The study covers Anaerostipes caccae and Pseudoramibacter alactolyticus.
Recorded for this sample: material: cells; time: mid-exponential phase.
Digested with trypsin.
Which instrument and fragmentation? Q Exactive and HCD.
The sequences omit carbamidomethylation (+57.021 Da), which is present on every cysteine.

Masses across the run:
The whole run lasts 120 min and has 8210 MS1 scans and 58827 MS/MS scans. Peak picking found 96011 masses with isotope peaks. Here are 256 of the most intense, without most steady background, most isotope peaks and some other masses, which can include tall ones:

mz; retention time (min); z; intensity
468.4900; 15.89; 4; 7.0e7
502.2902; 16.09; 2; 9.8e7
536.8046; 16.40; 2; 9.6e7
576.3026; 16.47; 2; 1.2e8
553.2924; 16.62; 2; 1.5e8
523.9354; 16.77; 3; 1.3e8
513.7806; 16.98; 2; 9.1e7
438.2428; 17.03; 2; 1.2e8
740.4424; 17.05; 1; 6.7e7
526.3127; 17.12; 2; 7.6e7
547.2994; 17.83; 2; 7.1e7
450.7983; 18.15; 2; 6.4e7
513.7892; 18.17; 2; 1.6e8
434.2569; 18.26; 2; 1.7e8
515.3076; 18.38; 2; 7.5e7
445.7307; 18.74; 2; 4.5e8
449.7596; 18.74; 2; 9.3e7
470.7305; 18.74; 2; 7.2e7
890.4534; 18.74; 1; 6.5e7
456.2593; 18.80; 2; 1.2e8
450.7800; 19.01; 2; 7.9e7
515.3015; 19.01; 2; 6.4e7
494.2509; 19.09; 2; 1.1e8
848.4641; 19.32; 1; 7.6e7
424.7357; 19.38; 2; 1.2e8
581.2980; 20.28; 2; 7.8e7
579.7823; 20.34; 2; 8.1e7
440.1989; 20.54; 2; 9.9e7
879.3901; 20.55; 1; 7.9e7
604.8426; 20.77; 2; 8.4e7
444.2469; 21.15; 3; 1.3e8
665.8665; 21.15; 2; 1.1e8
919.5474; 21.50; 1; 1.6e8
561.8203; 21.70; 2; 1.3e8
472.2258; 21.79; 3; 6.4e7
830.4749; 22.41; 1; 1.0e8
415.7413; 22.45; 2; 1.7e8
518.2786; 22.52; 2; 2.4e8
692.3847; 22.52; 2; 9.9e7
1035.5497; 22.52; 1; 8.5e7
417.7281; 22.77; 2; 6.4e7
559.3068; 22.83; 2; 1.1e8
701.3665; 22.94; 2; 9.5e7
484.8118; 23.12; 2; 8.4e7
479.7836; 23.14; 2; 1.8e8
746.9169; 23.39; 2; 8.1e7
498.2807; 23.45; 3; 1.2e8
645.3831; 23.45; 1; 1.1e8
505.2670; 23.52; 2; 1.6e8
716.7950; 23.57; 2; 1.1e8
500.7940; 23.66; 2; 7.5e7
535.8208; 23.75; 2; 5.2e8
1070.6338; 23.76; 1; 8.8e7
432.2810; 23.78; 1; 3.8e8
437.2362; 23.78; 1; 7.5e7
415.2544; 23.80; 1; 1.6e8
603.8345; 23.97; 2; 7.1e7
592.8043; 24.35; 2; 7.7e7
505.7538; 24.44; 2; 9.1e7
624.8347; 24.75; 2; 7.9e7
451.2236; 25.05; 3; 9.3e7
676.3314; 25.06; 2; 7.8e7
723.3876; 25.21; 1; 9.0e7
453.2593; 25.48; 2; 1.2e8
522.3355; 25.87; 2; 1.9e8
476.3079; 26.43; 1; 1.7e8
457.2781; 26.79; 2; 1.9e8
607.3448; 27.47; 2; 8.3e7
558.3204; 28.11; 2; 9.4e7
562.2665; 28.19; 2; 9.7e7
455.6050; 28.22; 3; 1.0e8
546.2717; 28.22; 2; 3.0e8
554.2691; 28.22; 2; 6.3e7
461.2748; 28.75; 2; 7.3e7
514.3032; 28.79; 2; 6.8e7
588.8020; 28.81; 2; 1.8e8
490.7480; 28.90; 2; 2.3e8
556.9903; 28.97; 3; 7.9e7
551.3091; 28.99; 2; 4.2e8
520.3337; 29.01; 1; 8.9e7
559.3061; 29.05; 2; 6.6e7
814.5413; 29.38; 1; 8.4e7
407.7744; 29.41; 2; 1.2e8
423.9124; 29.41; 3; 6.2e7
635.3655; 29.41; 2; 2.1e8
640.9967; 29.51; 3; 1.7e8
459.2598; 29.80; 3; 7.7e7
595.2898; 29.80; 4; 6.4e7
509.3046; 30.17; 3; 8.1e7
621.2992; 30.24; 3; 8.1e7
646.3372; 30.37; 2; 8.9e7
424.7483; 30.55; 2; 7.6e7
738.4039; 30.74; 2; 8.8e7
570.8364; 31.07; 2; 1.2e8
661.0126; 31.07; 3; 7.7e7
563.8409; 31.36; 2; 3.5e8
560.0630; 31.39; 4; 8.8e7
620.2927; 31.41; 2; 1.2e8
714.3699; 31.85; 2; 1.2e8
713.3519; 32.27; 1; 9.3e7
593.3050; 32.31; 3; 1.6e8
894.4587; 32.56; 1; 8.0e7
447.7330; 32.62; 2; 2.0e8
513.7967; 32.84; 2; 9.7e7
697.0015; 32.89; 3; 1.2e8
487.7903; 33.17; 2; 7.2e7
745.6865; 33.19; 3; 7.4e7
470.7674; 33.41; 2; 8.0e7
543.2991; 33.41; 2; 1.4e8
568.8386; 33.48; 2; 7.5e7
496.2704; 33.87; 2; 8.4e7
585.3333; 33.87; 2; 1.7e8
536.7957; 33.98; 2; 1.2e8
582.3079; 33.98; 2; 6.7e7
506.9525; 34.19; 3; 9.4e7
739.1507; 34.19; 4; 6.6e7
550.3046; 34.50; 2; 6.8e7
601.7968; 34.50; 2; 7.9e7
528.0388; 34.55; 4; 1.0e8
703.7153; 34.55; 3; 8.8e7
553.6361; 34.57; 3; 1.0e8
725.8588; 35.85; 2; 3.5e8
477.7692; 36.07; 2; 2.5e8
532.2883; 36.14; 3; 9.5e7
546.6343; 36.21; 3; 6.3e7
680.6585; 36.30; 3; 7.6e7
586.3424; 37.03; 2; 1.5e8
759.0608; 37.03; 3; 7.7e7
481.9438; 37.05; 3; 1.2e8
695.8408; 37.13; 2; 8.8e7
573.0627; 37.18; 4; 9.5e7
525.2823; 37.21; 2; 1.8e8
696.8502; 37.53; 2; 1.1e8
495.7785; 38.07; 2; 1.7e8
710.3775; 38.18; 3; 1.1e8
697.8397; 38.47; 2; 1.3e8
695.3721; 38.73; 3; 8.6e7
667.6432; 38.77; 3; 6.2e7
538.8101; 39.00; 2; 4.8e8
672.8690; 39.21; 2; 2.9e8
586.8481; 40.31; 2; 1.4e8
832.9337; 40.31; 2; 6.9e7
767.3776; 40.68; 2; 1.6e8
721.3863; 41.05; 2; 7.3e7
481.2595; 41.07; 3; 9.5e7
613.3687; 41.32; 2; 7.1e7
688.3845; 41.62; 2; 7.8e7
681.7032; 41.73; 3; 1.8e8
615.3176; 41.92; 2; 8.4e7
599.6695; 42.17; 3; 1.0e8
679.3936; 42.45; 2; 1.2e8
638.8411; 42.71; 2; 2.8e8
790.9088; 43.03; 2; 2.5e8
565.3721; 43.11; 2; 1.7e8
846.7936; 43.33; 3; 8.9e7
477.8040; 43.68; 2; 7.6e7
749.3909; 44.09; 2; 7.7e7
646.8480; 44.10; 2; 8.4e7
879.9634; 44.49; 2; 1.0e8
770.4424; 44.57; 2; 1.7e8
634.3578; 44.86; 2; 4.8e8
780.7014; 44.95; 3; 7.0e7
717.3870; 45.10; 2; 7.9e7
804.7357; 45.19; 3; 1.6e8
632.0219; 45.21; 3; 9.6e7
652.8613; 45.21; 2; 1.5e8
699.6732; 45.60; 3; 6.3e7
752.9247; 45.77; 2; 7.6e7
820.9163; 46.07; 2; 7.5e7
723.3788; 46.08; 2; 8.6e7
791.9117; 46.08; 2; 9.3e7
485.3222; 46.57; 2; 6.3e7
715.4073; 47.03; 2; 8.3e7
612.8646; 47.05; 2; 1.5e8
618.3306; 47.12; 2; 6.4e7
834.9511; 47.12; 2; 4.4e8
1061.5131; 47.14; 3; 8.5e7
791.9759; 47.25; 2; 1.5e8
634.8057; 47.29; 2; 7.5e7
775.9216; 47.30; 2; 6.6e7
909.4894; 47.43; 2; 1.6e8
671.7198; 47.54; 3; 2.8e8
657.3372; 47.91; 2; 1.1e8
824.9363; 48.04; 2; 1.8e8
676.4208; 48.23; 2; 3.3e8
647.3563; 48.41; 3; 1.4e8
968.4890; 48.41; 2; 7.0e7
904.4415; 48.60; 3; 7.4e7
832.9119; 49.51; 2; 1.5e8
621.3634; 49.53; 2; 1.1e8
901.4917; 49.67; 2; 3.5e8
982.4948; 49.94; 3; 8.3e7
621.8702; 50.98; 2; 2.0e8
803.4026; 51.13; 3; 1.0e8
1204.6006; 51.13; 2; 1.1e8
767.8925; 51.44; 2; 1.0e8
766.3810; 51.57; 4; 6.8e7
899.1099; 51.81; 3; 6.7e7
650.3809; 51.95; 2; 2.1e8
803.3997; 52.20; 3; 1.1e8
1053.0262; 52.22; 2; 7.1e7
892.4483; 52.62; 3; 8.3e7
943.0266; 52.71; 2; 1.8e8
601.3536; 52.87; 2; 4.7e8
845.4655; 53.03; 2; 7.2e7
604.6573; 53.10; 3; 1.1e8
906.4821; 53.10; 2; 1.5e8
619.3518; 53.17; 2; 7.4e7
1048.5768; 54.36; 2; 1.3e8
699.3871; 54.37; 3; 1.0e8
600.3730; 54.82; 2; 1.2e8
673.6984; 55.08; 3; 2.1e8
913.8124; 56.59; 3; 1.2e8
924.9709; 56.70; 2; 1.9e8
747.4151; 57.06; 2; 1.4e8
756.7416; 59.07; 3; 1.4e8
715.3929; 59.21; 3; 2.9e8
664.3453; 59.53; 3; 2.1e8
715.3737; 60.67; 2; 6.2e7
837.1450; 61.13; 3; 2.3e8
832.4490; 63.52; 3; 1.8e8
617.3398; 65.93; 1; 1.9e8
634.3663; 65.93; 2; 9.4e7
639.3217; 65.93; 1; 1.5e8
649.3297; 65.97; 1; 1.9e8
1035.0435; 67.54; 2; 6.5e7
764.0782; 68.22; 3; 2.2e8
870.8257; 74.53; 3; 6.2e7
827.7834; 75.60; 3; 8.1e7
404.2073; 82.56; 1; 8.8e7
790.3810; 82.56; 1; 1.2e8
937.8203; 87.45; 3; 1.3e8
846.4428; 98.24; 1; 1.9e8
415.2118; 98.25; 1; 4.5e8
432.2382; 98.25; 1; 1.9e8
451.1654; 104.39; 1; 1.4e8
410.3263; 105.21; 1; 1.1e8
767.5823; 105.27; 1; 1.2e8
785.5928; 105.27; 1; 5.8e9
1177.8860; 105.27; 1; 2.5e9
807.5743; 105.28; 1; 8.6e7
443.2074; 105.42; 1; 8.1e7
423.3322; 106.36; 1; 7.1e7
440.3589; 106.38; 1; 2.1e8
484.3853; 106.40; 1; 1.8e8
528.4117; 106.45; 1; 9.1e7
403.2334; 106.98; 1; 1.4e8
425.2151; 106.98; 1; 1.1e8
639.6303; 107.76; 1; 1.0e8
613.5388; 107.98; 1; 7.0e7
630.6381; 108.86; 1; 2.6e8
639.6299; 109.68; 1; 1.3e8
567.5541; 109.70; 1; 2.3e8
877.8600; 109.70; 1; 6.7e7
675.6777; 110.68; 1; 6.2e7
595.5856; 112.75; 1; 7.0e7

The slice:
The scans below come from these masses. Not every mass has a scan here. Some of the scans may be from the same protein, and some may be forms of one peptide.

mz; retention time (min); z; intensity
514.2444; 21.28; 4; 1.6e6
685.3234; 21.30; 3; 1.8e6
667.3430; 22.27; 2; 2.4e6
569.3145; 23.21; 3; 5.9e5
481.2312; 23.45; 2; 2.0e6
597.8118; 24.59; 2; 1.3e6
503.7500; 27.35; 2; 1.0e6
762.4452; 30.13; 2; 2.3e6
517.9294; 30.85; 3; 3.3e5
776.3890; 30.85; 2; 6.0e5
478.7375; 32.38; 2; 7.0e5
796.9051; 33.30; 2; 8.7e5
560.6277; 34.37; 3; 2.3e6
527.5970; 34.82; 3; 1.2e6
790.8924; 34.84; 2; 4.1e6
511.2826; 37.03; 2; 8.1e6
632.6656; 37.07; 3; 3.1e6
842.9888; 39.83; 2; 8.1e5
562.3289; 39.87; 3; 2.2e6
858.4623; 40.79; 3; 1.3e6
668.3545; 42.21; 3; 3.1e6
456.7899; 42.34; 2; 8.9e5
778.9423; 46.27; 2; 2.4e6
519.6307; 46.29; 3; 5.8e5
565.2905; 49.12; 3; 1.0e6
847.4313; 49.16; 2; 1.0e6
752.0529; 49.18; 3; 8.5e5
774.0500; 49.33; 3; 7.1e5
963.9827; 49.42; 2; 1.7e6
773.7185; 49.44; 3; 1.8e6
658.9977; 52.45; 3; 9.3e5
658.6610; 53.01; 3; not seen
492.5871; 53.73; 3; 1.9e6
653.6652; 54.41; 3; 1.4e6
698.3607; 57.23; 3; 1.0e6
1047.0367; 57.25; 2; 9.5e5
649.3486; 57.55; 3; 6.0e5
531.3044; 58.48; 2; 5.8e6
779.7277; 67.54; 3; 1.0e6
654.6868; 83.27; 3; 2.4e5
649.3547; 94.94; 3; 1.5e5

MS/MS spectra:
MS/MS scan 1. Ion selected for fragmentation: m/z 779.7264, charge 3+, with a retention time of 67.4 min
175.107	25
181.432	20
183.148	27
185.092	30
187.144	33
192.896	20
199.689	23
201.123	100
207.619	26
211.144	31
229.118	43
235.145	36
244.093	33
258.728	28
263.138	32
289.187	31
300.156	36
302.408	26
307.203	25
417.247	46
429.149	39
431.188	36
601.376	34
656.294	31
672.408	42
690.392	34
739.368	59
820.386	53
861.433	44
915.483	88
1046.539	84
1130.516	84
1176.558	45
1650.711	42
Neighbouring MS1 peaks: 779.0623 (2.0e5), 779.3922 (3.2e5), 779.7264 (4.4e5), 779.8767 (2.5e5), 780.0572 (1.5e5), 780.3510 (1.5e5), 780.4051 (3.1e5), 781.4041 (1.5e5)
Top candidate: TTAGFVGADLENLMNEAAIQAAK isolated at M+2
Certainty: 90%
Runners-up: none in contention
Protein: ATP-dependent zinc metalloprotease FtsH (ftsH, B0MEQ7, Anaerostipes caccae)
Peak identities:
175.11	a2
185.09	b2-H2O
201.12	y2-NH3
229.12	internal DL
244.09	internal EN
289.19	y3
300.16	internal ADL
417.25	y4
601.38	y6
672.41	y7
820.39	b9
915.48	y9
1046.54	y10
1176.56	b12

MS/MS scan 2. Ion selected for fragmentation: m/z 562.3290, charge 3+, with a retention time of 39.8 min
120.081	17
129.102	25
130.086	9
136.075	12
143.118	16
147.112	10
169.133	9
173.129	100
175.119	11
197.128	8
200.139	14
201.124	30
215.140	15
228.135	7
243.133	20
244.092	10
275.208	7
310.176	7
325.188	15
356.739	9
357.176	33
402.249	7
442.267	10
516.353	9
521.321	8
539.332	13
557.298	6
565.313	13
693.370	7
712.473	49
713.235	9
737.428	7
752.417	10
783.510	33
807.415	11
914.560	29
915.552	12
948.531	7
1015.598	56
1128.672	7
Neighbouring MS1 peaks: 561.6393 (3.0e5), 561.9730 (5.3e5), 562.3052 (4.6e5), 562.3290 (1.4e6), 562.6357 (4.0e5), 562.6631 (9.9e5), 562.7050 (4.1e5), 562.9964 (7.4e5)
Top candidate: TVLENITMAPVQLKK
Certainty: 99%
Runners-up: none in contention
Protein: ABC transporter, ATP-binding protein (ANACAC_00232, B0M9L3, Anaerostipes caccae)
Peak identities:
129.10	y1-H2O
130.09	y1-NH3
147.11	y1
169.13	internal PV-CO
173.13	a2
197.13	internal PV
200.14	internal NI-CO
201.12	b2
215.14	internal IT
228.14	internal NI
243.13	internal LE
244.09	internal EN
275.21	y2
325.19	internal PVQ
356.74	y6++
357.18	internal LEN
516.35	y4
557.30	b5
712.47	y6
783.51	y7
914.56	y8
1015.60	y9
1128.67	y10

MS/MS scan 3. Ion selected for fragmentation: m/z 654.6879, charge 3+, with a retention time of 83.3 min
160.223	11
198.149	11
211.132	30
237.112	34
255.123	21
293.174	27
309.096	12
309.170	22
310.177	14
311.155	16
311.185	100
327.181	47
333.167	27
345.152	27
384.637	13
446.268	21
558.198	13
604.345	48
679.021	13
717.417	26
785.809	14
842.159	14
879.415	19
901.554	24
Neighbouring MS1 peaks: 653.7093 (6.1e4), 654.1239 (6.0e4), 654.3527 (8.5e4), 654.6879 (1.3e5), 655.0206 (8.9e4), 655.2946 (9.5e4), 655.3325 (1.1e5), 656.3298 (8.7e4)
Top candidate: DGPSAGITM(+15.99)TLALISAITGR isolated at M+1
Certainty: 55%
Runners-up: DGP(+15.99)SAGITMTLALISAITGR isolated at M+1 [5%]
Protein: Lon protease (lon, B0MBM0, Anaerostipes caccae), if the peptide is right
Peak identities, taking the likeliest candidate:
446.27	y4
604.35	y6
717.42	y7
901.55	y9

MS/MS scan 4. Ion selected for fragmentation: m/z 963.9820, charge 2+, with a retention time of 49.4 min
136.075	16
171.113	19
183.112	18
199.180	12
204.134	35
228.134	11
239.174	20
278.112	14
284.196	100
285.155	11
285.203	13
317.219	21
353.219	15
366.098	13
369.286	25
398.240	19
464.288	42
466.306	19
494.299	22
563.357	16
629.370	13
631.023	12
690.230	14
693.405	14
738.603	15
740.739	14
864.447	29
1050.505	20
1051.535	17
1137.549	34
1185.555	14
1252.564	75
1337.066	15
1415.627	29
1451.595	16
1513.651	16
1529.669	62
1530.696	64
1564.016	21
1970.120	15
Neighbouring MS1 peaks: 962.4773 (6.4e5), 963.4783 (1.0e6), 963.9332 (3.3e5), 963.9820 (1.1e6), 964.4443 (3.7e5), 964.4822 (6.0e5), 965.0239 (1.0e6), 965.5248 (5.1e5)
Top candidate: LGLINYDSGEGDEVFLGK isolated at M+1
Certainty: 99%
Runners-up: none in contention
Protein: ATP-dependent zinc metalloprotease FtsH (ftsH, B0MEQ7, Anaerostipes caccae)
Peak identities:
136.08	immonium Y
171.11	b2
204.13	y2
228.13	internal IN
278.11	internal NY
284.20	b3
317.22	y3
398.24	internal GLIN
464.29	y4
494.30	b5-NH3
563.36	y5
864.45	y8
1050.51	y10
1137.55	y11
1252.56	y12
1415.63	y13
1529.67	y14

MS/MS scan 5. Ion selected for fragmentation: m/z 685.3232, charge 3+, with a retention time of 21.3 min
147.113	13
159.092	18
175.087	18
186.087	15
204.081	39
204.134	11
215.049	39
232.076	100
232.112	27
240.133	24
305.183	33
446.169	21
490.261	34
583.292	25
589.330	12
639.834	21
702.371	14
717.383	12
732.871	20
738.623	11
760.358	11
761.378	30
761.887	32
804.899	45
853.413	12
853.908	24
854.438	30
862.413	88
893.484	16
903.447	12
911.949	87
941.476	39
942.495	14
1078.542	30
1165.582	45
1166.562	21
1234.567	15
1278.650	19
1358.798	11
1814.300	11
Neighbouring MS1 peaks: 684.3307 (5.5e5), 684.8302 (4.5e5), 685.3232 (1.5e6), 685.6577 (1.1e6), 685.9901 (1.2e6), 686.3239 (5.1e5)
Top candidate: ACVDSGWISHSHQVGQTGK
Certainty: 99%
Runners-up: none in contention
Protein: Electron transfer flavoprotein FAD-binding domain protein (etfA, E6MI07, Pseudoramibacter alactolyticus)
Peak identities:
147.11	y1
159.09	immonium W
186.09	internal GQ
204.08	a2
204.13	y2
232.08	b2
305.18	y3
446.17	b4
490.26	y5
583.29	y11++
589.33	y6
639.83	y12++
717.38	y7
732.87	y13++
761.38	y14++
761.89	y14++ iso1
804.90	y15++
853.41	y16-H2O++
853.91	y16-NH3++
854.44	y8
862.41	y16++
903.45	y17-NH3++
911.95	y17++
941.48	y9
1078.54	y10
1165.58	y11
1278.65	y12

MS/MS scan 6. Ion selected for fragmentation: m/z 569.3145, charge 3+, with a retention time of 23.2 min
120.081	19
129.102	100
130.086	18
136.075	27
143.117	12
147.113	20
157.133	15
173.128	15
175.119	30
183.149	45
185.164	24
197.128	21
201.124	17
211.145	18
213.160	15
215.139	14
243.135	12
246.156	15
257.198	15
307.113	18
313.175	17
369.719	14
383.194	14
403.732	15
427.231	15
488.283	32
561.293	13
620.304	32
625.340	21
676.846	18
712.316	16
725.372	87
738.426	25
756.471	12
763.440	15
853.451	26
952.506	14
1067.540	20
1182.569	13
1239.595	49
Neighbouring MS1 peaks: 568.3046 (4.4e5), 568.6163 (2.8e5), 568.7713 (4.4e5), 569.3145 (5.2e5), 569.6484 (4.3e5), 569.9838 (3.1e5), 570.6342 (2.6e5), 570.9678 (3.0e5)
Top candidate: KKPLGDDVDLHEIAR
Certainty: 99%
Runners-up: none in contention
Protein: ATP-dependent zinc metalloprotease FtsH (ftsH, B0MEQ7, Anaerostipes caccae)
Peak identities:
129.10	b2++
175.12	y1
183.15	internal PL-CO
211.15	internal PL
215.14	internal EI-CO
243.14	internal EI
246.16	y2
257.20	b2
313.18	y5++
369.72	y6++
383.19	internal PLGD
427.23	y7++
488.28	y4
620.30	y11++
625.34	y5
676.85	y12++
725.37	y13++
738.43	y6
853.45	y7
1067.54	y9
1182.57	y10
1239.60	y11

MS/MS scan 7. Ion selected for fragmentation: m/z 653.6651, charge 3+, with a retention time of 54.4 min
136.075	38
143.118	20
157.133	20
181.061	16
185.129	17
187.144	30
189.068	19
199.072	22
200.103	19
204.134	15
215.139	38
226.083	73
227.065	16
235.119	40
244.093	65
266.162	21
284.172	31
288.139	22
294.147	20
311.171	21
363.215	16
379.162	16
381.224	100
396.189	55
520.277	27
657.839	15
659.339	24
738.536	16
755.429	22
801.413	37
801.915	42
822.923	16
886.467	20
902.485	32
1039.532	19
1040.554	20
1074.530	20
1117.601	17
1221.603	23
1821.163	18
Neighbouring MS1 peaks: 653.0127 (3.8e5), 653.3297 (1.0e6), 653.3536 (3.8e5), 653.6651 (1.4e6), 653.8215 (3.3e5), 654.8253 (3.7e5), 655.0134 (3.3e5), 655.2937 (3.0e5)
Top candidate: ENIGMVFQHFNLFPHK isolated at M+1
Certainty: 99%
Runners-up: none in contention
Protein: ABC transporter, ATP-binding protein (ANACAC_00232, B0M9L3, Anaerostipes caccae)
Peak identities:
189.07	internal GM
226.08	b2-H2O
227.07	b2-NH3
235.12	internal PH
244.09	b2
266.16	y2-H2O
284.17	y2
288.14	internal GMV
363.22	y3-H2O
381.22	y3
396.19	b4-H2O
520.28	y8++
657.84	y10++
755.43	y6
801.41	y13++
801.92	y13++ iso1
902.49	y7

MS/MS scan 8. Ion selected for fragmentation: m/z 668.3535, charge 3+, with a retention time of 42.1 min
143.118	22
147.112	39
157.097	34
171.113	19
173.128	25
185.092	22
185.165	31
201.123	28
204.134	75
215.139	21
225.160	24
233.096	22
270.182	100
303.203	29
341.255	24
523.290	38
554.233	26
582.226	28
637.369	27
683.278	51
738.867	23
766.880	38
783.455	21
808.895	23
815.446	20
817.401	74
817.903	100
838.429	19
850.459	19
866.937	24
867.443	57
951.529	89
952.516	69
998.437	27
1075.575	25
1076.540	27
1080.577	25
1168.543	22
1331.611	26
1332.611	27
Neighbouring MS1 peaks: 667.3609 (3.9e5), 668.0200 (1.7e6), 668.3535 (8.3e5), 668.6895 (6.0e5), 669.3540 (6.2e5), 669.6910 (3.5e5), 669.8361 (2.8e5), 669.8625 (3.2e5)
Top candidate: VGLVTGGGSGHEPAFLGYVGK isolated at M+1
Certainty: 99%
Runners-up: none in contention
Protein: DAK1 domain protein (ANACAC_02148, B0MFP9, Anaerostipes caccae)
Peak identities:
143.12	internal GL-CO
147.11	y1
157.10	b2
171.11	internal GL
173.13	internal VT-CO
201.12	internal VT
204.13	y2
270.18	b3
303.20	y3
523.29	y5
766.88	y16++
808.90	y17-NH3++
817.40	y17++
817.90	y17++ iso1
866.94	y18++
867.44	y18++ iso1
951.53	y9
1080.58	y10

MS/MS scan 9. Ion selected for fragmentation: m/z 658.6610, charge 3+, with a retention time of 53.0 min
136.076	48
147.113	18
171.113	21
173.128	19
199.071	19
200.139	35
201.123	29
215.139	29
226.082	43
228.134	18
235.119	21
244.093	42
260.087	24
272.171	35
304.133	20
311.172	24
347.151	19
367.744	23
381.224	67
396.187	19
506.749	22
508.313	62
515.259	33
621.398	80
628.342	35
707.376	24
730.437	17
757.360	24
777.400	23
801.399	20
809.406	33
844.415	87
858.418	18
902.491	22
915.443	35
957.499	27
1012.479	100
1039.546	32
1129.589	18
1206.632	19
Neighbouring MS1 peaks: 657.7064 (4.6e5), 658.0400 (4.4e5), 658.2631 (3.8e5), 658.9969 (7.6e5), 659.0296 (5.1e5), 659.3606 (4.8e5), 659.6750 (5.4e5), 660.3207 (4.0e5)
Top candidate: ENIGM(+15.99)VFQHFNLFPHK
Certainty: 90%
Runners-up: none in contention
Protein: ABC transporter, ATP-binding protein (ANACAC_00232, B0M9L3, Anaerostipes caccae)
Peak identities:
147.11	y1
226.08	b2-H2O
244.09	b2
304.13	internal GM(+15.99)V
381.22	y3
396.19	b4-H2O
707.38	y11++
777.40	y13-CH4SO++
809.41	y13++
902.49	y7
1039.55	y8

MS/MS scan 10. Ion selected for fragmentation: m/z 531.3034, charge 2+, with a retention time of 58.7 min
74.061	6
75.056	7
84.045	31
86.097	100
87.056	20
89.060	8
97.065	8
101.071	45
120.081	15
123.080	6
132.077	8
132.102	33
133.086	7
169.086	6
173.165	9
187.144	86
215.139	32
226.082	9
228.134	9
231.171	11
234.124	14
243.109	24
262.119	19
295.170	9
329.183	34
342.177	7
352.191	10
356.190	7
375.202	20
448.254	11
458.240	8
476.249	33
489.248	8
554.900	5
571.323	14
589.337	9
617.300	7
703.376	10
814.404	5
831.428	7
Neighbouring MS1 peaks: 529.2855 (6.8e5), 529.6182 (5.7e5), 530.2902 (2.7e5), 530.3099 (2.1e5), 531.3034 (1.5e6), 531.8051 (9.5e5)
Top candidate: TINFLNQVL
Certainty: 99%
Runners-up: none in contention
Protein: ABC transporter, ATP-binding protein (ANACAC_00232, B0M9L3, Anaerostipes caccae)
Peak identities:
74.06	a1
84.05	immonium Q-NH3
86.10	immonium L/I
87.06	immonium N
101.07	immonium Q
120.08	immonium F
132.10	y1
187.14	a2
215.14	b2
228.13	internal IN
231.17	y2
234.12	internal NF-CO
243.11	internal NQ
262.12	internal NF
329.18	b3
342.18	internal NQV
356.19	internal LNQ
375.20	internal INF
448.25	a4
458.24	b4-H2O
476.25	b4
489.25	internal NFLN
571.32	b5-H2O
589.34	b5
703.38	b6
814.40	b7-NH3
831.43	b7

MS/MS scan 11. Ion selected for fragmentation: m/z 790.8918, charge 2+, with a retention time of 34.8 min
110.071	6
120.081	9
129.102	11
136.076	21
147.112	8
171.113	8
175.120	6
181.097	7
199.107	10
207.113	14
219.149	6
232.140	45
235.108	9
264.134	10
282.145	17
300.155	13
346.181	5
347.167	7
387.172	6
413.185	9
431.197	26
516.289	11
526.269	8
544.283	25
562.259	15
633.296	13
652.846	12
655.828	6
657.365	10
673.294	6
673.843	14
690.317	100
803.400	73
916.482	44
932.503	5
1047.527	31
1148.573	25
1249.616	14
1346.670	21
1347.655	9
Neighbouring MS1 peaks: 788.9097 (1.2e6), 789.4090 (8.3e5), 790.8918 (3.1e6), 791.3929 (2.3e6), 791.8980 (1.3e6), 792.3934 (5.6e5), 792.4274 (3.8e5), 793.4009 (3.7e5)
Top candidate: YAPTTMLIGATNN(+0.98)GR
Certainty: 98%
Runners-up: none in contention
Protein: Electron transfer flavoprotein FAD-binding domain protein (etfA, E6MI07, Pseudoramibacter alactolyticus)
Peak identities:
136.08	immonium Y
171.11	internal IG
175.12	y1
181.10	internal PT-H2O
199.11	internal PT
207.11	a2
232.14	y2
235.11	b2
282.15	internal PTT-H2O
300.16	internal PTT
346.18	internal TML
347.17	y3
431.20	internal PTTM
544.28	internal PTTML
562.26	y5
633.30	y6
657.37	internal PTTMLI
673.29	y7-NH3
673.84	y13++
690.32	y7
803.40	y8
916.48	y9
1047.53	y10
1148.57	y11
1249.62	y12
1346.67	y13

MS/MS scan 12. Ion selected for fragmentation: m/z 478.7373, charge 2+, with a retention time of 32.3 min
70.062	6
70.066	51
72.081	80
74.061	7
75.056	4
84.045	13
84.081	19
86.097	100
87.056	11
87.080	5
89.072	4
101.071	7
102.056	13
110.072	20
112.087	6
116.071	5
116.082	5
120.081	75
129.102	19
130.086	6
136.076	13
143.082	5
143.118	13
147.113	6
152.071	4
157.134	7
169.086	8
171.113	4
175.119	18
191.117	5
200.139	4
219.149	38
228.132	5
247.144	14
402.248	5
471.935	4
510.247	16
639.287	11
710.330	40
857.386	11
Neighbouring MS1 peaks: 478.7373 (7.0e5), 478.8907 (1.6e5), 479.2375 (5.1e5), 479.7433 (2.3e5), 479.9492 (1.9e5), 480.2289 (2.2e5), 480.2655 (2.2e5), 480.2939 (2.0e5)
Top candidate: VFAEGMFR
Certainty: 99%
Runners-up: none in contention
Protein: Lon protease (lon, B0MBM0, Anaerostipes caccae)
Peak identities:
72.08	immonium V
84.05	immonium E-H2O
102.06	immonium E
112.09	immonium R-NH3
120.08	immonium F
175.12	y1
219.15	a2
247.14	b2
510.25	y4
639.29	y5
710.33	y6
857.39	y7

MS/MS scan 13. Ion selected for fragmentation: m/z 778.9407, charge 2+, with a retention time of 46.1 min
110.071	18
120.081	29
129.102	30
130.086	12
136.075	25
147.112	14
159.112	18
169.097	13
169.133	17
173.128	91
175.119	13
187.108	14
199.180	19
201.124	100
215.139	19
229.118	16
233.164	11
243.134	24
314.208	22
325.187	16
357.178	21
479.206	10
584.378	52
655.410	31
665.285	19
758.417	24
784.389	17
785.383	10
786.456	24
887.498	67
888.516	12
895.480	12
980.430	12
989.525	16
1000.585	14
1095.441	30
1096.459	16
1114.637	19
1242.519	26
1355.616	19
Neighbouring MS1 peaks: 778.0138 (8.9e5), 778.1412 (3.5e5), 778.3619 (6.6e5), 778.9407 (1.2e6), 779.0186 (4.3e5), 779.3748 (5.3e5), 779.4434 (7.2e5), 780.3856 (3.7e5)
Compared with scan 2, this peptide measures about 128.10 Da lighter. The peaks in common include scan 2's b2 and y1. Shifted by that mass: that scan's y6 to 584.38 (y5 here), y7 to 655.41 (y6 here), y8 to 786.46 (y7 here), y9 to 887.50 (y8 here), y10 to 1000.59 (y9 here).
Top candidate: TVLENITMAPVQLK
Certainty: 99%
Runners-up: none in contention
Protein: ABC transporter, ATP-binding protein (ANACAC_00232, B0M9L3, Anaerostipes caccae)
Peak identities:
129.10	y1-H2O
130.09	y1-NH3
147.11	y1
169.10	internal AP
173.13	a2
201.12	b2
215.14	internal IT
243.13	internal LE
314.21	b3
325.19	internal PVQ
357.18	internal LEN
584.38	y5
655.41	y6
786.46	y7
887.50	y8
1000.59	y9
1114.64	y10

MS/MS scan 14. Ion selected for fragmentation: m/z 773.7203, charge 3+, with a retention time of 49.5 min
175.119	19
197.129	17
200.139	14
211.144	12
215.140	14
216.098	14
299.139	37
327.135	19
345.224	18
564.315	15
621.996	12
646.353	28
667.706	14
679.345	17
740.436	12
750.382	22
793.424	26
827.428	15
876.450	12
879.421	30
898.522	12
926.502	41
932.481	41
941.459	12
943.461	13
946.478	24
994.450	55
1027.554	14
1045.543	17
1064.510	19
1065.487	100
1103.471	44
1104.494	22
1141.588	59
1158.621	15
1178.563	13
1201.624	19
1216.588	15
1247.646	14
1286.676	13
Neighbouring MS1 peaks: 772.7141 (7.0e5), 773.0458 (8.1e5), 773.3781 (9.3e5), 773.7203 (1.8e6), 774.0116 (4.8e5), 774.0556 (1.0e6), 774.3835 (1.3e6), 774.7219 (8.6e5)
Top candidate: VIREELGETNIADEADEFLR
Certainty: 99%
Runners-up: none in contention
Protein: Lon protease (lon, B0MBM0, Anaerostipes caccae)
Peak identities:
175.12	y1
216.10	internal TN
564.32	y4
679.35	y5
740.44	b6
750.38	y6
879.42	y7
926.50	b8
994.45	y8
1027.55	b9
1064.51	b19-NH3++
1065.49	y9
1141.59	b10
1178.56	y10

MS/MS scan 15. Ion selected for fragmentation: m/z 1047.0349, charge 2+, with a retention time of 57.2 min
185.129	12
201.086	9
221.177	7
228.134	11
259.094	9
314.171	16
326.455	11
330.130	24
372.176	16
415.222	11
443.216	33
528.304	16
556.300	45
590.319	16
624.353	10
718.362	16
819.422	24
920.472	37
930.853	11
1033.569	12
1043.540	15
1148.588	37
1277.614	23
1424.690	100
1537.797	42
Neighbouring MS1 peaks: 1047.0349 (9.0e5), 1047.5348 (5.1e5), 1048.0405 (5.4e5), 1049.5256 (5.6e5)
Top candidate: IAEELIFEDITTGASQDIK
Certainty: 99%
Runners-up: none in contention
Protein: ATP-dependent zinc metalloprotease FtsH (ftsH, B0MEQ7, Anaerostipes caccae)
Peak identities:
185.13	b2
201.09	internal AE
259.09	internal EE
314.17	b3
330.13	internal AEE
372.18	internal EEL
415.22	a4
443.22	b4
528.30	a5
556.30	b5
590.32	y5
718.36	y7
819.42	y8
920.47	y9
1033.57	y10
1148.59	y11
1277.61	y12
1424.69	y13
1537.80	y14

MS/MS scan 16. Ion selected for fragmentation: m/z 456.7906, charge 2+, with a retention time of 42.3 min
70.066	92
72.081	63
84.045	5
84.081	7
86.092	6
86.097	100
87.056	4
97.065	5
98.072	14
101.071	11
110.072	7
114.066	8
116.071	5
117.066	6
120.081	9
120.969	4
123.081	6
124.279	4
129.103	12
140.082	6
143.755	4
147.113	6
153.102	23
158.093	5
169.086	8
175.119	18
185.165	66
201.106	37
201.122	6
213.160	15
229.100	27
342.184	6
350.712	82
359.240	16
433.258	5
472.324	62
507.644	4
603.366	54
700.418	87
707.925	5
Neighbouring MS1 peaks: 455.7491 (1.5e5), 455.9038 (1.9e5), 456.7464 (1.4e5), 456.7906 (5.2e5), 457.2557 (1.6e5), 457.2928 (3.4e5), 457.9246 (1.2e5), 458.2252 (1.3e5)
Top candidate: VLPMLALR
Certainty: 99%
Runners-up: none in contention
Protein: Lon protease (lon, B0MBM0, Anaerostipes caccae)
Peak identities:
70.07	immonium P
72.08	immonium V
86.10	immonium L/I
158.09	y1-NH3
175.12	y1
185.17	a2
201.11	internal PM-CO
213.16	b2
229.10	internal PM
342.18	internal LPM
350.71	y6++
359.24	y3
472.32	y4
603.37	y5
700.42	y6

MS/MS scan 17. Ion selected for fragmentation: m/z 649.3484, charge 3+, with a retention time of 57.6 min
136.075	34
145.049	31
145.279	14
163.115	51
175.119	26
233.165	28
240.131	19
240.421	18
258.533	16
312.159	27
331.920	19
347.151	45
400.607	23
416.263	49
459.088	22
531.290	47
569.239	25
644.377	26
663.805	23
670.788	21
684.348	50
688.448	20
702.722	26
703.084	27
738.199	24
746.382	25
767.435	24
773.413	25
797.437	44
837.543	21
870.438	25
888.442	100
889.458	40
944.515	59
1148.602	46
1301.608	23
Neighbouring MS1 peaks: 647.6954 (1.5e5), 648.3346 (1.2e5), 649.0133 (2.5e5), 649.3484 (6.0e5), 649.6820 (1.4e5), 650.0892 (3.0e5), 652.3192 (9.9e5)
Top candidate: KNAPCIIFIDEIDAVAR isolated at M+1
Certainty: 99%
Runners-up: none in contention
Protein: ATP-dependent zinc metalloprotease FtsH (ftsH, B0MEQ7, Anaerostipes caccae)
Peak identities:
175.12	y1
416.26	y4
531.29	y5
644.38	y6
684.35	b6
773.41	y7
797.44	b7
870.44	y8-H2O
888.44	y8
944.52	b8
1148.60	y10

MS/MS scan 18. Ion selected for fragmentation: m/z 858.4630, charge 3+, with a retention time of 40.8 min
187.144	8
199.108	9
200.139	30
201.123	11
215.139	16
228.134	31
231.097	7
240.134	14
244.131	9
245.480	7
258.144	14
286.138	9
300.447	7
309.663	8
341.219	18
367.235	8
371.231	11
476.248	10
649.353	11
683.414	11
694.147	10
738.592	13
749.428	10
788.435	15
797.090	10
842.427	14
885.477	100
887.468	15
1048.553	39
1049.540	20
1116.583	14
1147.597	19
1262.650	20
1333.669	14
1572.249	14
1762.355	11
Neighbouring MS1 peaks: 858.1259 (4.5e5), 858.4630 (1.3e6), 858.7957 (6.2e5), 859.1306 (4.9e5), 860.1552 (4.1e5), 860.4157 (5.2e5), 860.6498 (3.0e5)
Top candidate: NLLKDVGLEEKADVYPAQLSGGQK isolated at M+1
Certainty: 90%
Runners-up: none in contention
Protein: ABC transporter, ATP-binding protein (ANACAC_00232, B0M9L3, Anaerostipes caccae)
Peak identities:
200.14	a2
201.12	internal LS
228.13	b2
244.13	internal KD
258.14	y2-NH3
286.14	internal ADV
341.22	b3
476.25	y5
683.41	b6
788.44	y8
885.48	y9
1048.55	y10
1116.58	y21++
1147.60	y11
1262.65	y12
1333.67	y13

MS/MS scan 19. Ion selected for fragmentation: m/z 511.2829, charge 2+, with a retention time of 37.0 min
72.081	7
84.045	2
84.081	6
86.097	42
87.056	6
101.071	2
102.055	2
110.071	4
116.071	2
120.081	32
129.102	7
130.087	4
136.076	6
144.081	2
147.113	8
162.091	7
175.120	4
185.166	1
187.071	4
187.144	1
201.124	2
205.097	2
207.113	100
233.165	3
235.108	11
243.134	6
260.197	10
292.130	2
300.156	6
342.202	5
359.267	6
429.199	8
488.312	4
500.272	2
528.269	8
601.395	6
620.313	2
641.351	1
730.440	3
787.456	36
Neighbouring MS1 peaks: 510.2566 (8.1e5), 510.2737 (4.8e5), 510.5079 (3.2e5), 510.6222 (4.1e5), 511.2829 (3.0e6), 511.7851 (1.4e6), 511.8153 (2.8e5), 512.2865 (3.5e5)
Top candidate: SFGELEVLK
Certainty: 99%
Runners-up: none in contention
Protein: ABC transporter, ATP-binding protein (ANACAC_00232, B0M9L3, Anaerostipes caccae)
Peak identities:
72.08	immonium V
84.05	immonium E-H2O
84.08	immonium K-NH3
86.10	immonium L/I
102.06	immonium E
120.08	immonium F
129.10	y1-H2O
130.09	y1-NH3
147.11	y1
187.07	internal GE
205.10	internal FG
207.11	a2
235.11	b2
243.13	internal EL
260.20	y2
292.13	b3
300.16	internal GEL
342.20	internal LEV
359.27	y3
429.20	internal GELE
488.31	y4
601.40	y5
730.44	y6
787.46	y7

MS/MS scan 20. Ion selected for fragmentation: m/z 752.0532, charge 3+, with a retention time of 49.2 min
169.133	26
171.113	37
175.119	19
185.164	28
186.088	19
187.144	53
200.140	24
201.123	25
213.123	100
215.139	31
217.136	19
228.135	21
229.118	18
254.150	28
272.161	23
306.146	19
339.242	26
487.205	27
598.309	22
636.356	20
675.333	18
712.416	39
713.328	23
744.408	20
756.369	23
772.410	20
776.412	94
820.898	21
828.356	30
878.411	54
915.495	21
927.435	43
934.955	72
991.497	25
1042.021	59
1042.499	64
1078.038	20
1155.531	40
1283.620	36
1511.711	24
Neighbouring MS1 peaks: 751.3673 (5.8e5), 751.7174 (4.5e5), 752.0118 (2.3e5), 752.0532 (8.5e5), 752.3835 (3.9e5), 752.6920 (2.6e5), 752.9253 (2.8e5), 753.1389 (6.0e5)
Top candidate: VATIIDEEVKDIVDDCYKK isolated at M+1
Certainty: 99%
Runners-up: none in contention
Protein: ATP-dependent zinc metalloprotease FtsH (ftsH, B0MEQ7, Anaerostipes caccae)
Peak identities:
171.11	b2
187.14	internal TI-CO
201.12	internal ID-CO
215.14	internal TI
229.12	internal ID
254.15	b3-H2O
272.16	b3
487.21	internal IDEE
598.31	y4
713.33	y5
756.37	y12++
820.90	y13++
828.36	y6
878.41	y14++
927.44	y7
934.96	y15++
991.50	y16++
1042.02	y17++
1155.53	y9
1283.62	y10

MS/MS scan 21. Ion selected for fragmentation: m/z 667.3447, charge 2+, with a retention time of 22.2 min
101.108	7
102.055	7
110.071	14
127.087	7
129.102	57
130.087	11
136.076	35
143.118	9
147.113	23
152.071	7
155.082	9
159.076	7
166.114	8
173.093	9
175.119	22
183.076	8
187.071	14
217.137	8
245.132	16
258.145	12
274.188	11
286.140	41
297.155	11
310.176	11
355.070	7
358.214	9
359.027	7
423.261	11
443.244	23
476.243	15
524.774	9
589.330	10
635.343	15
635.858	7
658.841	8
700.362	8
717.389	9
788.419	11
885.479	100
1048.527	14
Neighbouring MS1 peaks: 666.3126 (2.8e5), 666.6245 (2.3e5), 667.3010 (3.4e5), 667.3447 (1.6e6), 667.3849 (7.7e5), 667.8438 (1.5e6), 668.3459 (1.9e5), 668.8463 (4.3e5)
Top candidate: ADVYPAQLSGGQK
Certainty: 99%
Runners-up: none in contention
Protein: ABC transporter, ATP-binding protein (ANACAC_00232, B0M9L3, Anaerostipes caccae)
Peak identities:
101.11	immonium K
129.10	y1-H2O
130.09	y1-NH3
136.08	immonium Y
147.11	y1
159.08	a2
187.07	b2
258.15	a3
286.14	b3
297.16	internal PAQ
443.24	y9++
476.24	y5
524.77	y10++
589.33	y6
700.36	y7-NH3
717.39	y7
788.42	y8
885.48	y9

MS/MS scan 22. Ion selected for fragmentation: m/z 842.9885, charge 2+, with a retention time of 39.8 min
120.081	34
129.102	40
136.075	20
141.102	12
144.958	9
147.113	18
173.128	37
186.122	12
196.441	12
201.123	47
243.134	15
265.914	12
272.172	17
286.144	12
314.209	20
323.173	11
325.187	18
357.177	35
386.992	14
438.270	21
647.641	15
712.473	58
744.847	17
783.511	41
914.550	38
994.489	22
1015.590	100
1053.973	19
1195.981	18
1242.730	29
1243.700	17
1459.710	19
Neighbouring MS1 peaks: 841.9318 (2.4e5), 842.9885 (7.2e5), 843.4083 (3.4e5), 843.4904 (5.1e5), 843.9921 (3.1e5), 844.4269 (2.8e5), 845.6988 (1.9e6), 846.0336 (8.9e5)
Same neutral mass as scan 2, in a different charge state and at about the same time. The peaks in common include that scan's b2, y1, y6, y7, y8 and y9.
Top candidate: TVLENITMAPVQLKK
Certainty: 99%
Runners-up: none in contention
Protein: ABC transporter, ATP-binding protein (ANACAC_00232, B0M9L3, Anaerostipes caccae)
Peak identities:
129.10	y1-H2O
147.11	y1
173.13	a2
201.12	b2
243.13	internal LE
314.21	b3
325.19	internal PVQ
357.18	internal LEN
438.27	internal PVQL
712.47	y6
783.51	y7
914.55	y8
1015.59	y9
1242.73	y11

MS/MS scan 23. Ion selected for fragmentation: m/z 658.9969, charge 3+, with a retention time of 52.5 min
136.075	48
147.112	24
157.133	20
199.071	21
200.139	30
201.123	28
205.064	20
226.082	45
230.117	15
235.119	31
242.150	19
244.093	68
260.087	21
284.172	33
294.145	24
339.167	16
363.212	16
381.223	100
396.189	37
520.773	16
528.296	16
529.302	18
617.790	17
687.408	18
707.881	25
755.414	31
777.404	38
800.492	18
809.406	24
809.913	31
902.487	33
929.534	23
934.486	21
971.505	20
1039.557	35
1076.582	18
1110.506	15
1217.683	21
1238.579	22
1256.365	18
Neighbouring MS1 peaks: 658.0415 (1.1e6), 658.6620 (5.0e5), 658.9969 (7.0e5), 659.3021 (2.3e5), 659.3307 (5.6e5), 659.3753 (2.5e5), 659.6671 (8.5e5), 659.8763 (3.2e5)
Top candidate: ENIGM(+15.99)VFQHFNLFPHK isolated at M+1
Certainty: 99%
Runners-up: none in contention
Protein: ABC transporter, ATP-binding protein (ANACAC_00232, B0M9L3, Anaerostipes caccae)
Peak identities:
147.11	y1
205.06	internal GM(+15.99)
226.08	b2-H2O
235.12	internal PH
244.09	b2
284.17	y2
339.17	b3-H2O
363.21	y3-H2O
381.22	y3
396.19	b4-H2O
528.30	y4
529.30	y4 iso1
755.41	y6
777.40	y13-CH4SO++
809.41	y13++
809.91	y13++ iso1
902.49	y7
1039.56	y8

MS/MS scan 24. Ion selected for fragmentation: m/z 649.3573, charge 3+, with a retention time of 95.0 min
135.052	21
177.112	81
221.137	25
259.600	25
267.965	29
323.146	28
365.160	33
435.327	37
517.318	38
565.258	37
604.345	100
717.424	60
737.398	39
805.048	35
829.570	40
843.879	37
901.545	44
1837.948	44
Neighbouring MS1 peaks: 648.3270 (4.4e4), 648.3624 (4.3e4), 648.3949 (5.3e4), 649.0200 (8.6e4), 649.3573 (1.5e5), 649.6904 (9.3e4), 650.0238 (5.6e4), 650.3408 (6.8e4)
Top candidate: DGPSAGITMTLALISAITGR isolated at M+1
Certainty: 60%
Runners-up: none in contention
Protein: Lon protease (lon, B0MBM0, Anaerostipes caccae), if the peptide is right
Peak identities:
517.32	y5
604.35	y6
717.42	y7
901.55	y9

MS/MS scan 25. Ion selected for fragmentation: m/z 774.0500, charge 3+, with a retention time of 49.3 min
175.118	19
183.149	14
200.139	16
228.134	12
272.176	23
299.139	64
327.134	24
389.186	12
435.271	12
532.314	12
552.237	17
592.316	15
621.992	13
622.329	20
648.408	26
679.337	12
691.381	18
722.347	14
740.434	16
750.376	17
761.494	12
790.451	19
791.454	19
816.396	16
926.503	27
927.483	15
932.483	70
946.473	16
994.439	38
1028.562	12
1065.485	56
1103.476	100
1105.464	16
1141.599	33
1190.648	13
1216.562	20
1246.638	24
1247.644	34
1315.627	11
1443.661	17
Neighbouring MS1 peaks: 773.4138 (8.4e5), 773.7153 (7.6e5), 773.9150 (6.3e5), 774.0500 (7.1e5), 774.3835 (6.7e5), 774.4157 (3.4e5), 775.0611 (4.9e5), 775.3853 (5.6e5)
Compared with scan 14, this peptide measures about 0.99 Da heavier. The peaks in common include that scan's b6, b8, y1, y5, y6, y8 and y9.
Top candidate: VIREELGETN(+0.98)IADEADEFLR
Certainty: 60%
Runners-up: VIREELGETNIADEADEFLR isolated at M+1 [30%]
Protein: Lon protease (lon, B0MBM0, Anaerostipes caccae)
Peak identities, taking the likeliest candidate:
175.12	y1
435.27	y3
679.34	y5
740.43	b6
750.38	y6
926.50	b8
994.44	y8
1065.49	y9

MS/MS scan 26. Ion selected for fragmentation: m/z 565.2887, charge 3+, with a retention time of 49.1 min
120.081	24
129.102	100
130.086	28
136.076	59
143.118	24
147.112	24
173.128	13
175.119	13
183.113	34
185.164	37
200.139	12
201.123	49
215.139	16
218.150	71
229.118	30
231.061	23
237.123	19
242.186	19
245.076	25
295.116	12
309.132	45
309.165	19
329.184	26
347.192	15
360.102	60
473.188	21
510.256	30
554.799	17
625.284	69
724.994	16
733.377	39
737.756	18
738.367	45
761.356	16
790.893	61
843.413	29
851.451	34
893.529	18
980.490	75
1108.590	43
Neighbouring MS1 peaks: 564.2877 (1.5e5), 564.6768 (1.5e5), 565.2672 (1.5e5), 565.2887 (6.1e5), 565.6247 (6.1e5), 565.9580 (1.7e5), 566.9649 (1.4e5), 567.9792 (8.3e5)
Top candidate: LDDELKELLDYEAK
Certainty: 99%
Runners-up: none in contention
Protein: DAK1 domain protein (ANACAC_02148, B0MFP9, Anaerostipes caccae)
Peak identities:
129.10	y1-H2O
130.09	y1-NH3
136.08	immonium Y
147.11	y1
200.14	y2-H2O
201.12	a2
218.15	y2
229.12	b2
231.06	internal DD
242.19	internal LK
245.08	internal DE
329.18	y3-H2O
347.19	y3
360.10	internal DDE
473.19	b4
510.26	y4
554.80	y9++
625.28	y5
733.38	y12++
738.37	y6
790.89	y13++
843.41	b7
851.45	y7
980.49	y8
1108.59	y9

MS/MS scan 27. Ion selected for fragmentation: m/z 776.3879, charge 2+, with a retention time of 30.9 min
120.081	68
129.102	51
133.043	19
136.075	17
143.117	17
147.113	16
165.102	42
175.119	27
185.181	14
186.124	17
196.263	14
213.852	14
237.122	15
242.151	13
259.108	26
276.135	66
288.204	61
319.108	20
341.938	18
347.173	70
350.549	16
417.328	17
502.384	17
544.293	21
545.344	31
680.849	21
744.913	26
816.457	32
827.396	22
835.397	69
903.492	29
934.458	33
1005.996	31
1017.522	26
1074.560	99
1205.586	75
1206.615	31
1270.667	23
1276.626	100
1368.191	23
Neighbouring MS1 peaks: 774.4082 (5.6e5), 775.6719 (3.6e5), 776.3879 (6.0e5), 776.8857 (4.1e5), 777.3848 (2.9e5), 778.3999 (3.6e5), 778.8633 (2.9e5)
Top candidate: FQAMGNSAAESAVLR
Certainty: 99%
Runners-up: none in contention
Protein: Lon protease (lon, B0MBM0, Anaerostipes caccae)
Peak identities:
120.08	immonium F
175.12	y1
259.11	b2-NH3
276.14	b2
288.20	y2
347.17	b3
545.34	y5
816.46	y8
903.49	y9
1017.52	y10
1074.56	y11
1205.59	y12
1276.63	y13

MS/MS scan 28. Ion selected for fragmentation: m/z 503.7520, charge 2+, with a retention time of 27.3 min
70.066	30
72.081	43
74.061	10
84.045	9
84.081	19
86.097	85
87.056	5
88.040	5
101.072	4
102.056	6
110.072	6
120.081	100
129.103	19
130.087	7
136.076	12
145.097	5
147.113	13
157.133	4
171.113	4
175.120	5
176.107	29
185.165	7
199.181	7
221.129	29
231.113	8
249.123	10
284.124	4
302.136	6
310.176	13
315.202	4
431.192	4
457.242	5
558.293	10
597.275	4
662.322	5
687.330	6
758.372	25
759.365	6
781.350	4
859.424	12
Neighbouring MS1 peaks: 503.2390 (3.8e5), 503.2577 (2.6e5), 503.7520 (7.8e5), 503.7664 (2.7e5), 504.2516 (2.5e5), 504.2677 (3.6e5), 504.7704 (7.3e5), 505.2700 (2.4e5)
Top candidate: FTAETFYK
Certainty: 90%
Runners-up: none in contention
Protein: Glycosyltransferase, group 2 family protein (ANACAC_00194, B0M992, Anaerostipes caccae)
Peak identities:
74.06	immonium T
84.05	immonium E-H2O
84.08	immonium K-NH3
102.06	immonium E
120.08	immonium F
129.10	y1-H2O
130.09	y1-NH3
136.08	immonium Y
147.11	y1
221.13	a2
231.11	b2-H2O
249.12	b2
284.12	internal TAE-H2O
302.14	internal TAE
310.18	y2
431.19	b4-H2O
457.24	y3
558.29	y4
687.33	y5
758.37	y6
859.42	y7

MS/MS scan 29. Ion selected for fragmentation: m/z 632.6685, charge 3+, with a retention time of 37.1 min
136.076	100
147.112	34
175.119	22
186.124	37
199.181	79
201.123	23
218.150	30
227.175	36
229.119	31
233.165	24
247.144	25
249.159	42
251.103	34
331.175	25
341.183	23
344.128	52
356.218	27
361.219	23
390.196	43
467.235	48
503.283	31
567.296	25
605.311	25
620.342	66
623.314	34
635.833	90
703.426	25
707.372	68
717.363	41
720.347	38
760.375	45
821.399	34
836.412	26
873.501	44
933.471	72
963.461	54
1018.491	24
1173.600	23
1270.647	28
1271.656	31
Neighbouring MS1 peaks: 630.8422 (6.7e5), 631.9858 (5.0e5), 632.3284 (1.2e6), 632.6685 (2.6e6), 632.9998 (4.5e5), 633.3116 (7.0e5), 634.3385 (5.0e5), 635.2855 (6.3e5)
Top candidate: GKYIYPNSVIHFDVSR isolated at M+1
Certainty: 99%
Runners-up: none in contention
Protein: Lon protease (lon, B0MBM0, Anaerostipes caccae)
Peak identities:
136.08	immonium Y
175.12	y1
186.12	b2
331.18	b3-H2O
361.22	y3
623.31	y5
635.83	y11++
717.36	y12++
760.38	y6
1173.60	y10
1270.65	y11
1271.66	y11 iso1

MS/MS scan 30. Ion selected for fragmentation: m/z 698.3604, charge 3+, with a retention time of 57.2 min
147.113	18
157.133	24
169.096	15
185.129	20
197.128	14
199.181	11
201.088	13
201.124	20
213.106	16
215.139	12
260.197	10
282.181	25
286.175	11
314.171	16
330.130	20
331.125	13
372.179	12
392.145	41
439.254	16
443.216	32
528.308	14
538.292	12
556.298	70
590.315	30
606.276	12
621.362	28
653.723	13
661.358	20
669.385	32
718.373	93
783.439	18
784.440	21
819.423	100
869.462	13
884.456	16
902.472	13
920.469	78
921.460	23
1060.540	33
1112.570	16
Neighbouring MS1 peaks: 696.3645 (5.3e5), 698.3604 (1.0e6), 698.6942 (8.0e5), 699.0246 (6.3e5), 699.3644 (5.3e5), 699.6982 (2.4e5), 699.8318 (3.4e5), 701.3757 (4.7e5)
The same neutral mass as scan 15, in a different charge state and at about the same time. The peaks in common include scan 15's b2, b3, b4, b5, y5, y7, y8 and y9.
Top candidate: IAEELIFEDITTGASQDIK
Certainty: 99%
Runners-up: none in contention
Protein: ATP-dependent zinc metalloprotease FtsH (ftsH, B0MEQ7, Anaerostipes caccae)
Peak identities:
147.11	y1
157.13	a2
185.13	b2
197.13	internal IT-H2O
201.09	internal AE
215.14	internal IT
260.20	y2
286.18	a3
314.17	b3
330.13	internal AEE
331.13	internal SQD
372.18	internal EEL
392.15	internal FED
443.22	b4
538.29	b5-H2O
556.30	b5
590.32	y5
661.36	y6
669.39	b6
718.37	y7
819.42	y8
920.47	y9

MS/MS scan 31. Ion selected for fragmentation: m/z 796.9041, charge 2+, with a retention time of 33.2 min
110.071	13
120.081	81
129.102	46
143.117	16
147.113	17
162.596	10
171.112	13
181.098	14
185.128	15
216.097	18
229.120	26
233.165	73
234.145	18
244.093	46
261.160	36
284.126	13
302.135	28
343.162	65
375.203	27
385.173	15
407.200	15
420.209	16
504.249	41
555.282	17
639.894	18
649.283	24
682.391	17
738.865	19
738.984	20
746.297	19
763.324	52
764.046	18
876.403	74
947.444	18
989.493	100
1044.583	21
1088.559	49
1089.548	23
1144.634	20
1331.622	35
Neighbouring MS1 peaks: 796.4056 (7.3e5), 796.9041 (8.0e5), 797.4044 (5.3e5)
Top candidate: FINEVILNNDGESK isolated at M+1
Certainty: 99%
Runners-up: none in contention
Protein: Glycosyltransferase, group 2 family protein (ANACAC_00194, B0M992, Anaerostipes caccae)
Peak identities:
120.08	immonium F
129.10	y1-H2O
147.11	y1
216.10	internal NE-CO
229.12	internal EV
233.17	a2
234.15	y2
244.09	internal NE
261.16	b2
343.16	internal NEV
375.20	b3
420.21	y4
504.25	b4
649.28	y6
746.30	y7-NH3
763.32	y7
876.40	y8
989.49	y9
1088.56	y10

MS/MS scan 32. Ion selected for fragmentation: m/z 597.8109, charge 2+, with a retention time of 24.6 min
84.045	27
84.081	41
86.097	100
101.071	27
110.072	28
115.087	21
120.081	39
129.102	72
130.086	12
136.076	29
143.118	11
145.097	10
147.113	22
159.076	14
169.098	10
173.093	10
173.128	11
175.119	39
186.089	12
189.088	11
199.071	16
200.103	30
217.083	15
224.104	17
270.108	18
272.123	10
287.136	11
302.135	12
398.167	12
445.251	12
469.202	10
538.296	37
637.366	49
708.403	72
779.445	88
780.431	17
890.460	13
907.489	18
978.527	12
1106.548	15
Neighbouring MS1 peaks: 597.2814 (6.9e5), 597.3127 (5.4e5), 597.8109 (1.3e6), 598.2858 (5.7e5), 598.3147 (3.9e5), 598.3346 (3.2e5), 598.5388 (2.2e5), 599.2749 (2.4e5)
Top candidate: ESAQAAVSYIR
Certainty: 99%
Runners-up: none in contention
Protein: Lon protease (lon, B0MBM0, Anaerostipes caccae)
Peak identities:
84.05	immonium E-H2O
86.10	immonium L/I
101.07	immonium Q
136.08	immonium Y
159.08	internal SA
175.12	y1
189.09	a2
199.07	b2-H2O
200.10	internal AQ
217.08	b2
270.11	b3-H2O
287.14	internal SAQ
398.17	b4-H2O
445.25	y8-H2O++
469.20	b5-H2O
538.30	y4
637.37	y5
708.40	y6
779.45	y7
890.46	y8-NH3
907.49	y8
978.53	y9

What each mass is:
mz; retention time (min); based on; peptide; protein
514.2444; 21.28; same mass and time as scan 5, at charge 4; ACVDSGWISHSHQVGQTGK; etfA
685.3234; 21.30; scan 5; ACVDSGWISHSHQVGQTGK; etfA
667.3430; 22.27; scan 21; ADVYPAQLSGGQK; ABC transporter, ATP-binding protein (B0M9L3)
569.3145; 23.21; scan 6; KKPLGDDVDLHEIAR; ftsH
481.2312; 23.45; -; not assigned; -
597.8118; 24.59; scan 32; ESAQAAVSYIR; lon
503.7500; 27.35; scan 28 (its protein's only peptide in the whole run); FTAETFYK; Glycosyltransferase, group 2 family protein (B0M992) (rests on one peptide)
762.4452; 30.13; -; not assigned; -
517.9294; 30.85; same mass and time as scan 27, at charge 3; FQAMGNSAAESAVLR; lon
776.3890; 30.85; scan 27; FQAMGNSAAESAVLR; lon
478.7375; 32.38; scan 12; VFAEGMFR; lon
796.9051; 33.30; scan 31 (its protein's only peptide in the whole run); FINEVILNNDGESK isolated at M+1; Glycosyltransferase, group 2 family protein (B0M992) (rests on one peptide)
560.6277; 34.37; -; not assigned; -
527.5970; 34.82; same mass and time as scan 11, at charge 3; YAPTTMLIGATNN(+0.98)GR; etfA
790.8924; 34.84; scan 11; YAPTTMLIGATNN(+0.98)GR; etfA
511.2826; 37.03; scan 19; SFGELEVLK; ABC transporter, ATP-binding protein (B0M9L3)
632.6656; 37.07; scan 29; GKYIYPNSVIHFDVSR isolated at M+1; lon
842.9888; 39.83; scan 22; TVLENITMAPVQLKK; ABC transporter, ATP-binding protein (B0M9L3)
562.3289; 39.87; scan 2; TVLENITMAPVQLKK; ABC transporter, ATP-binding protein (B0M9L3)
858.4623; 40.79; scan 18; NLLKDVGLEEKADVYPAQLSGGQK isolated at M+1; ABC transporter, ATP-binding protein (B0M9L3)
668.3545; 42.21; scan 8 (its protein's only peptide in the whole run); VGLVTGGGSGHEPAFLGYVGK isolated at M+1; DAK1 domain protein (B0MFP9) (rests on one peptide)
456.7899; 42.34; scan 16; VLPMLALR; lon
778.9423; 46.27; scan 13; TVLENITMAPVQLK; ABC transporter, ATP-binding protein (B0M9L3)
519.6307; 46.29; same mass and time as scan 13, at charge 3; TVLENITMAPVQLK; ABC transporter, ATP-binding protein (B0M9L3)
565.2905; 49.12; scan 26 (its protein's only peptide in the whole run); LDDELKELLDYEAK; DAK1 domain protein (B0MFP9) (rests on one peptide)
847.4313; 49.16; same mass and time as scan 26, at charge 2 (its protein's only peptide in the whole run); LDDELKELLDYEAK; DAK1 domain protein (B0MFP9) (rests on one peptide)
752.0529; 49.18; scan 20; VATIIDEEVKDIVDDCYKK isolated at M+1; ftsH
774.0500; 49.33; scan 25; VIREELGETN(+0.98)IADEADEFLR (uncertain); lon
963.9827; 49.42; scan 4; LGLINYDSGEGDEVFLGK isolated at M+1; ftsH
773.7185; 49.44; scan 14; VIREELGETNIADEADEFLR; lon
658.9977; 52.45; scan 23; ENIGM(+15.99)VFQHFNLFPHK isolated at M+1; ABC transporter, ATP-binding protein (B0M9L3)
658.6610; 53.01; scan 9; ENIGM(+15.99)VFQHFNLFPHK; ABC transporter, ATP-binding protein (B0M9L3)
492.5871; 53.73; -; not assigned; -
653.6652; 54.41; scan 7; ENIGMVFQHFNLFPHK isolated at M+1; ABC transporter, ATP-binding protein (B0M9L3)
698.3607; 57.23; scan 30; IAEELIFEDITTGASQDIK; ftsH
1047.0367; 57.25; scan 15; IAEELIFEDITTGASQDIK; ftsH
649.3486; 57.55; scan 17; KNAPCIIFIDEIDAVAR isolated at M+1; ftsH
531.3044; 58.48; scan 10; TINFLNQVL; ABC transporter, ATP-binding protein (B0M9L3)
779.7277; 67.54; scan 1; TTAGFVGADLENLMNEAAIQAAK isolated at M+2; ftsH
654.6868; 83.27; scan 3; DGPSAGITM(+15.99)TLALISAITGR isolated at M+1 (uncertain); lon, if the peptide is right
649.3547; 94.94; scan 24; DGPSAGITMTLALISAITGR isolated at M+1 (uncertain); lon, if the peptide is right

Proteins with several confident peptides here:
- Scans 1, 4, 6, 15, 17, 20 and 30: 6 peptides of ATP-dependent zinc metalloprotease FtsH (ftsH, B0MEQ7, Anaerostipes caccae). These scans cover residues 227-243, 322-359, 460-478, 497-514 and 526-544 of its 583 residues.
- Scans 2, 7, 9, 10, 13, 18, 19, 21, 22 and 23: 7 peptides of ABC transporter, ATP-binding protein (ANACAC_00232, B0M9L3, Anaerostipes caccae). These scans cover residues 19-27, 86-116, 128-151 and 241-249 of its 249 residues.
- Scans 5 and 11: 2 peptides of Electron transfer flavoprotein FAD-binding domain protein (etfA, E6MI07, Pseudoramibacter alactolyticus). These scans cover residues 93-107 and 250-268 of its 335 residues.
- Scans 8 and 26: 2 peptides of DAK1 domain protein (ANACAC_02148, B0MFP9, Anaerostipes caccae). These scans cover residues 48-68 and 313-326 of its 334 residues.
- Scans 12, 14, 16, 25, 27, 29 and 32: 6 peptides of Lon protease (lon, B0MBM0, Anaerostipes caccae). These scans cover residues 4-27, 84-91, 232-251, 273-287 and 631-641 of its 768 residues. Scans 3 and 24 may belong here too.
- Scans 28 and 31: 2 peptides of Glycosyltransferase, group 2 family protein (ANACAC_00194, B0M992, Anaerostipes caccae). These scans cover residues 149-156 and 314-327 of its 327 residues.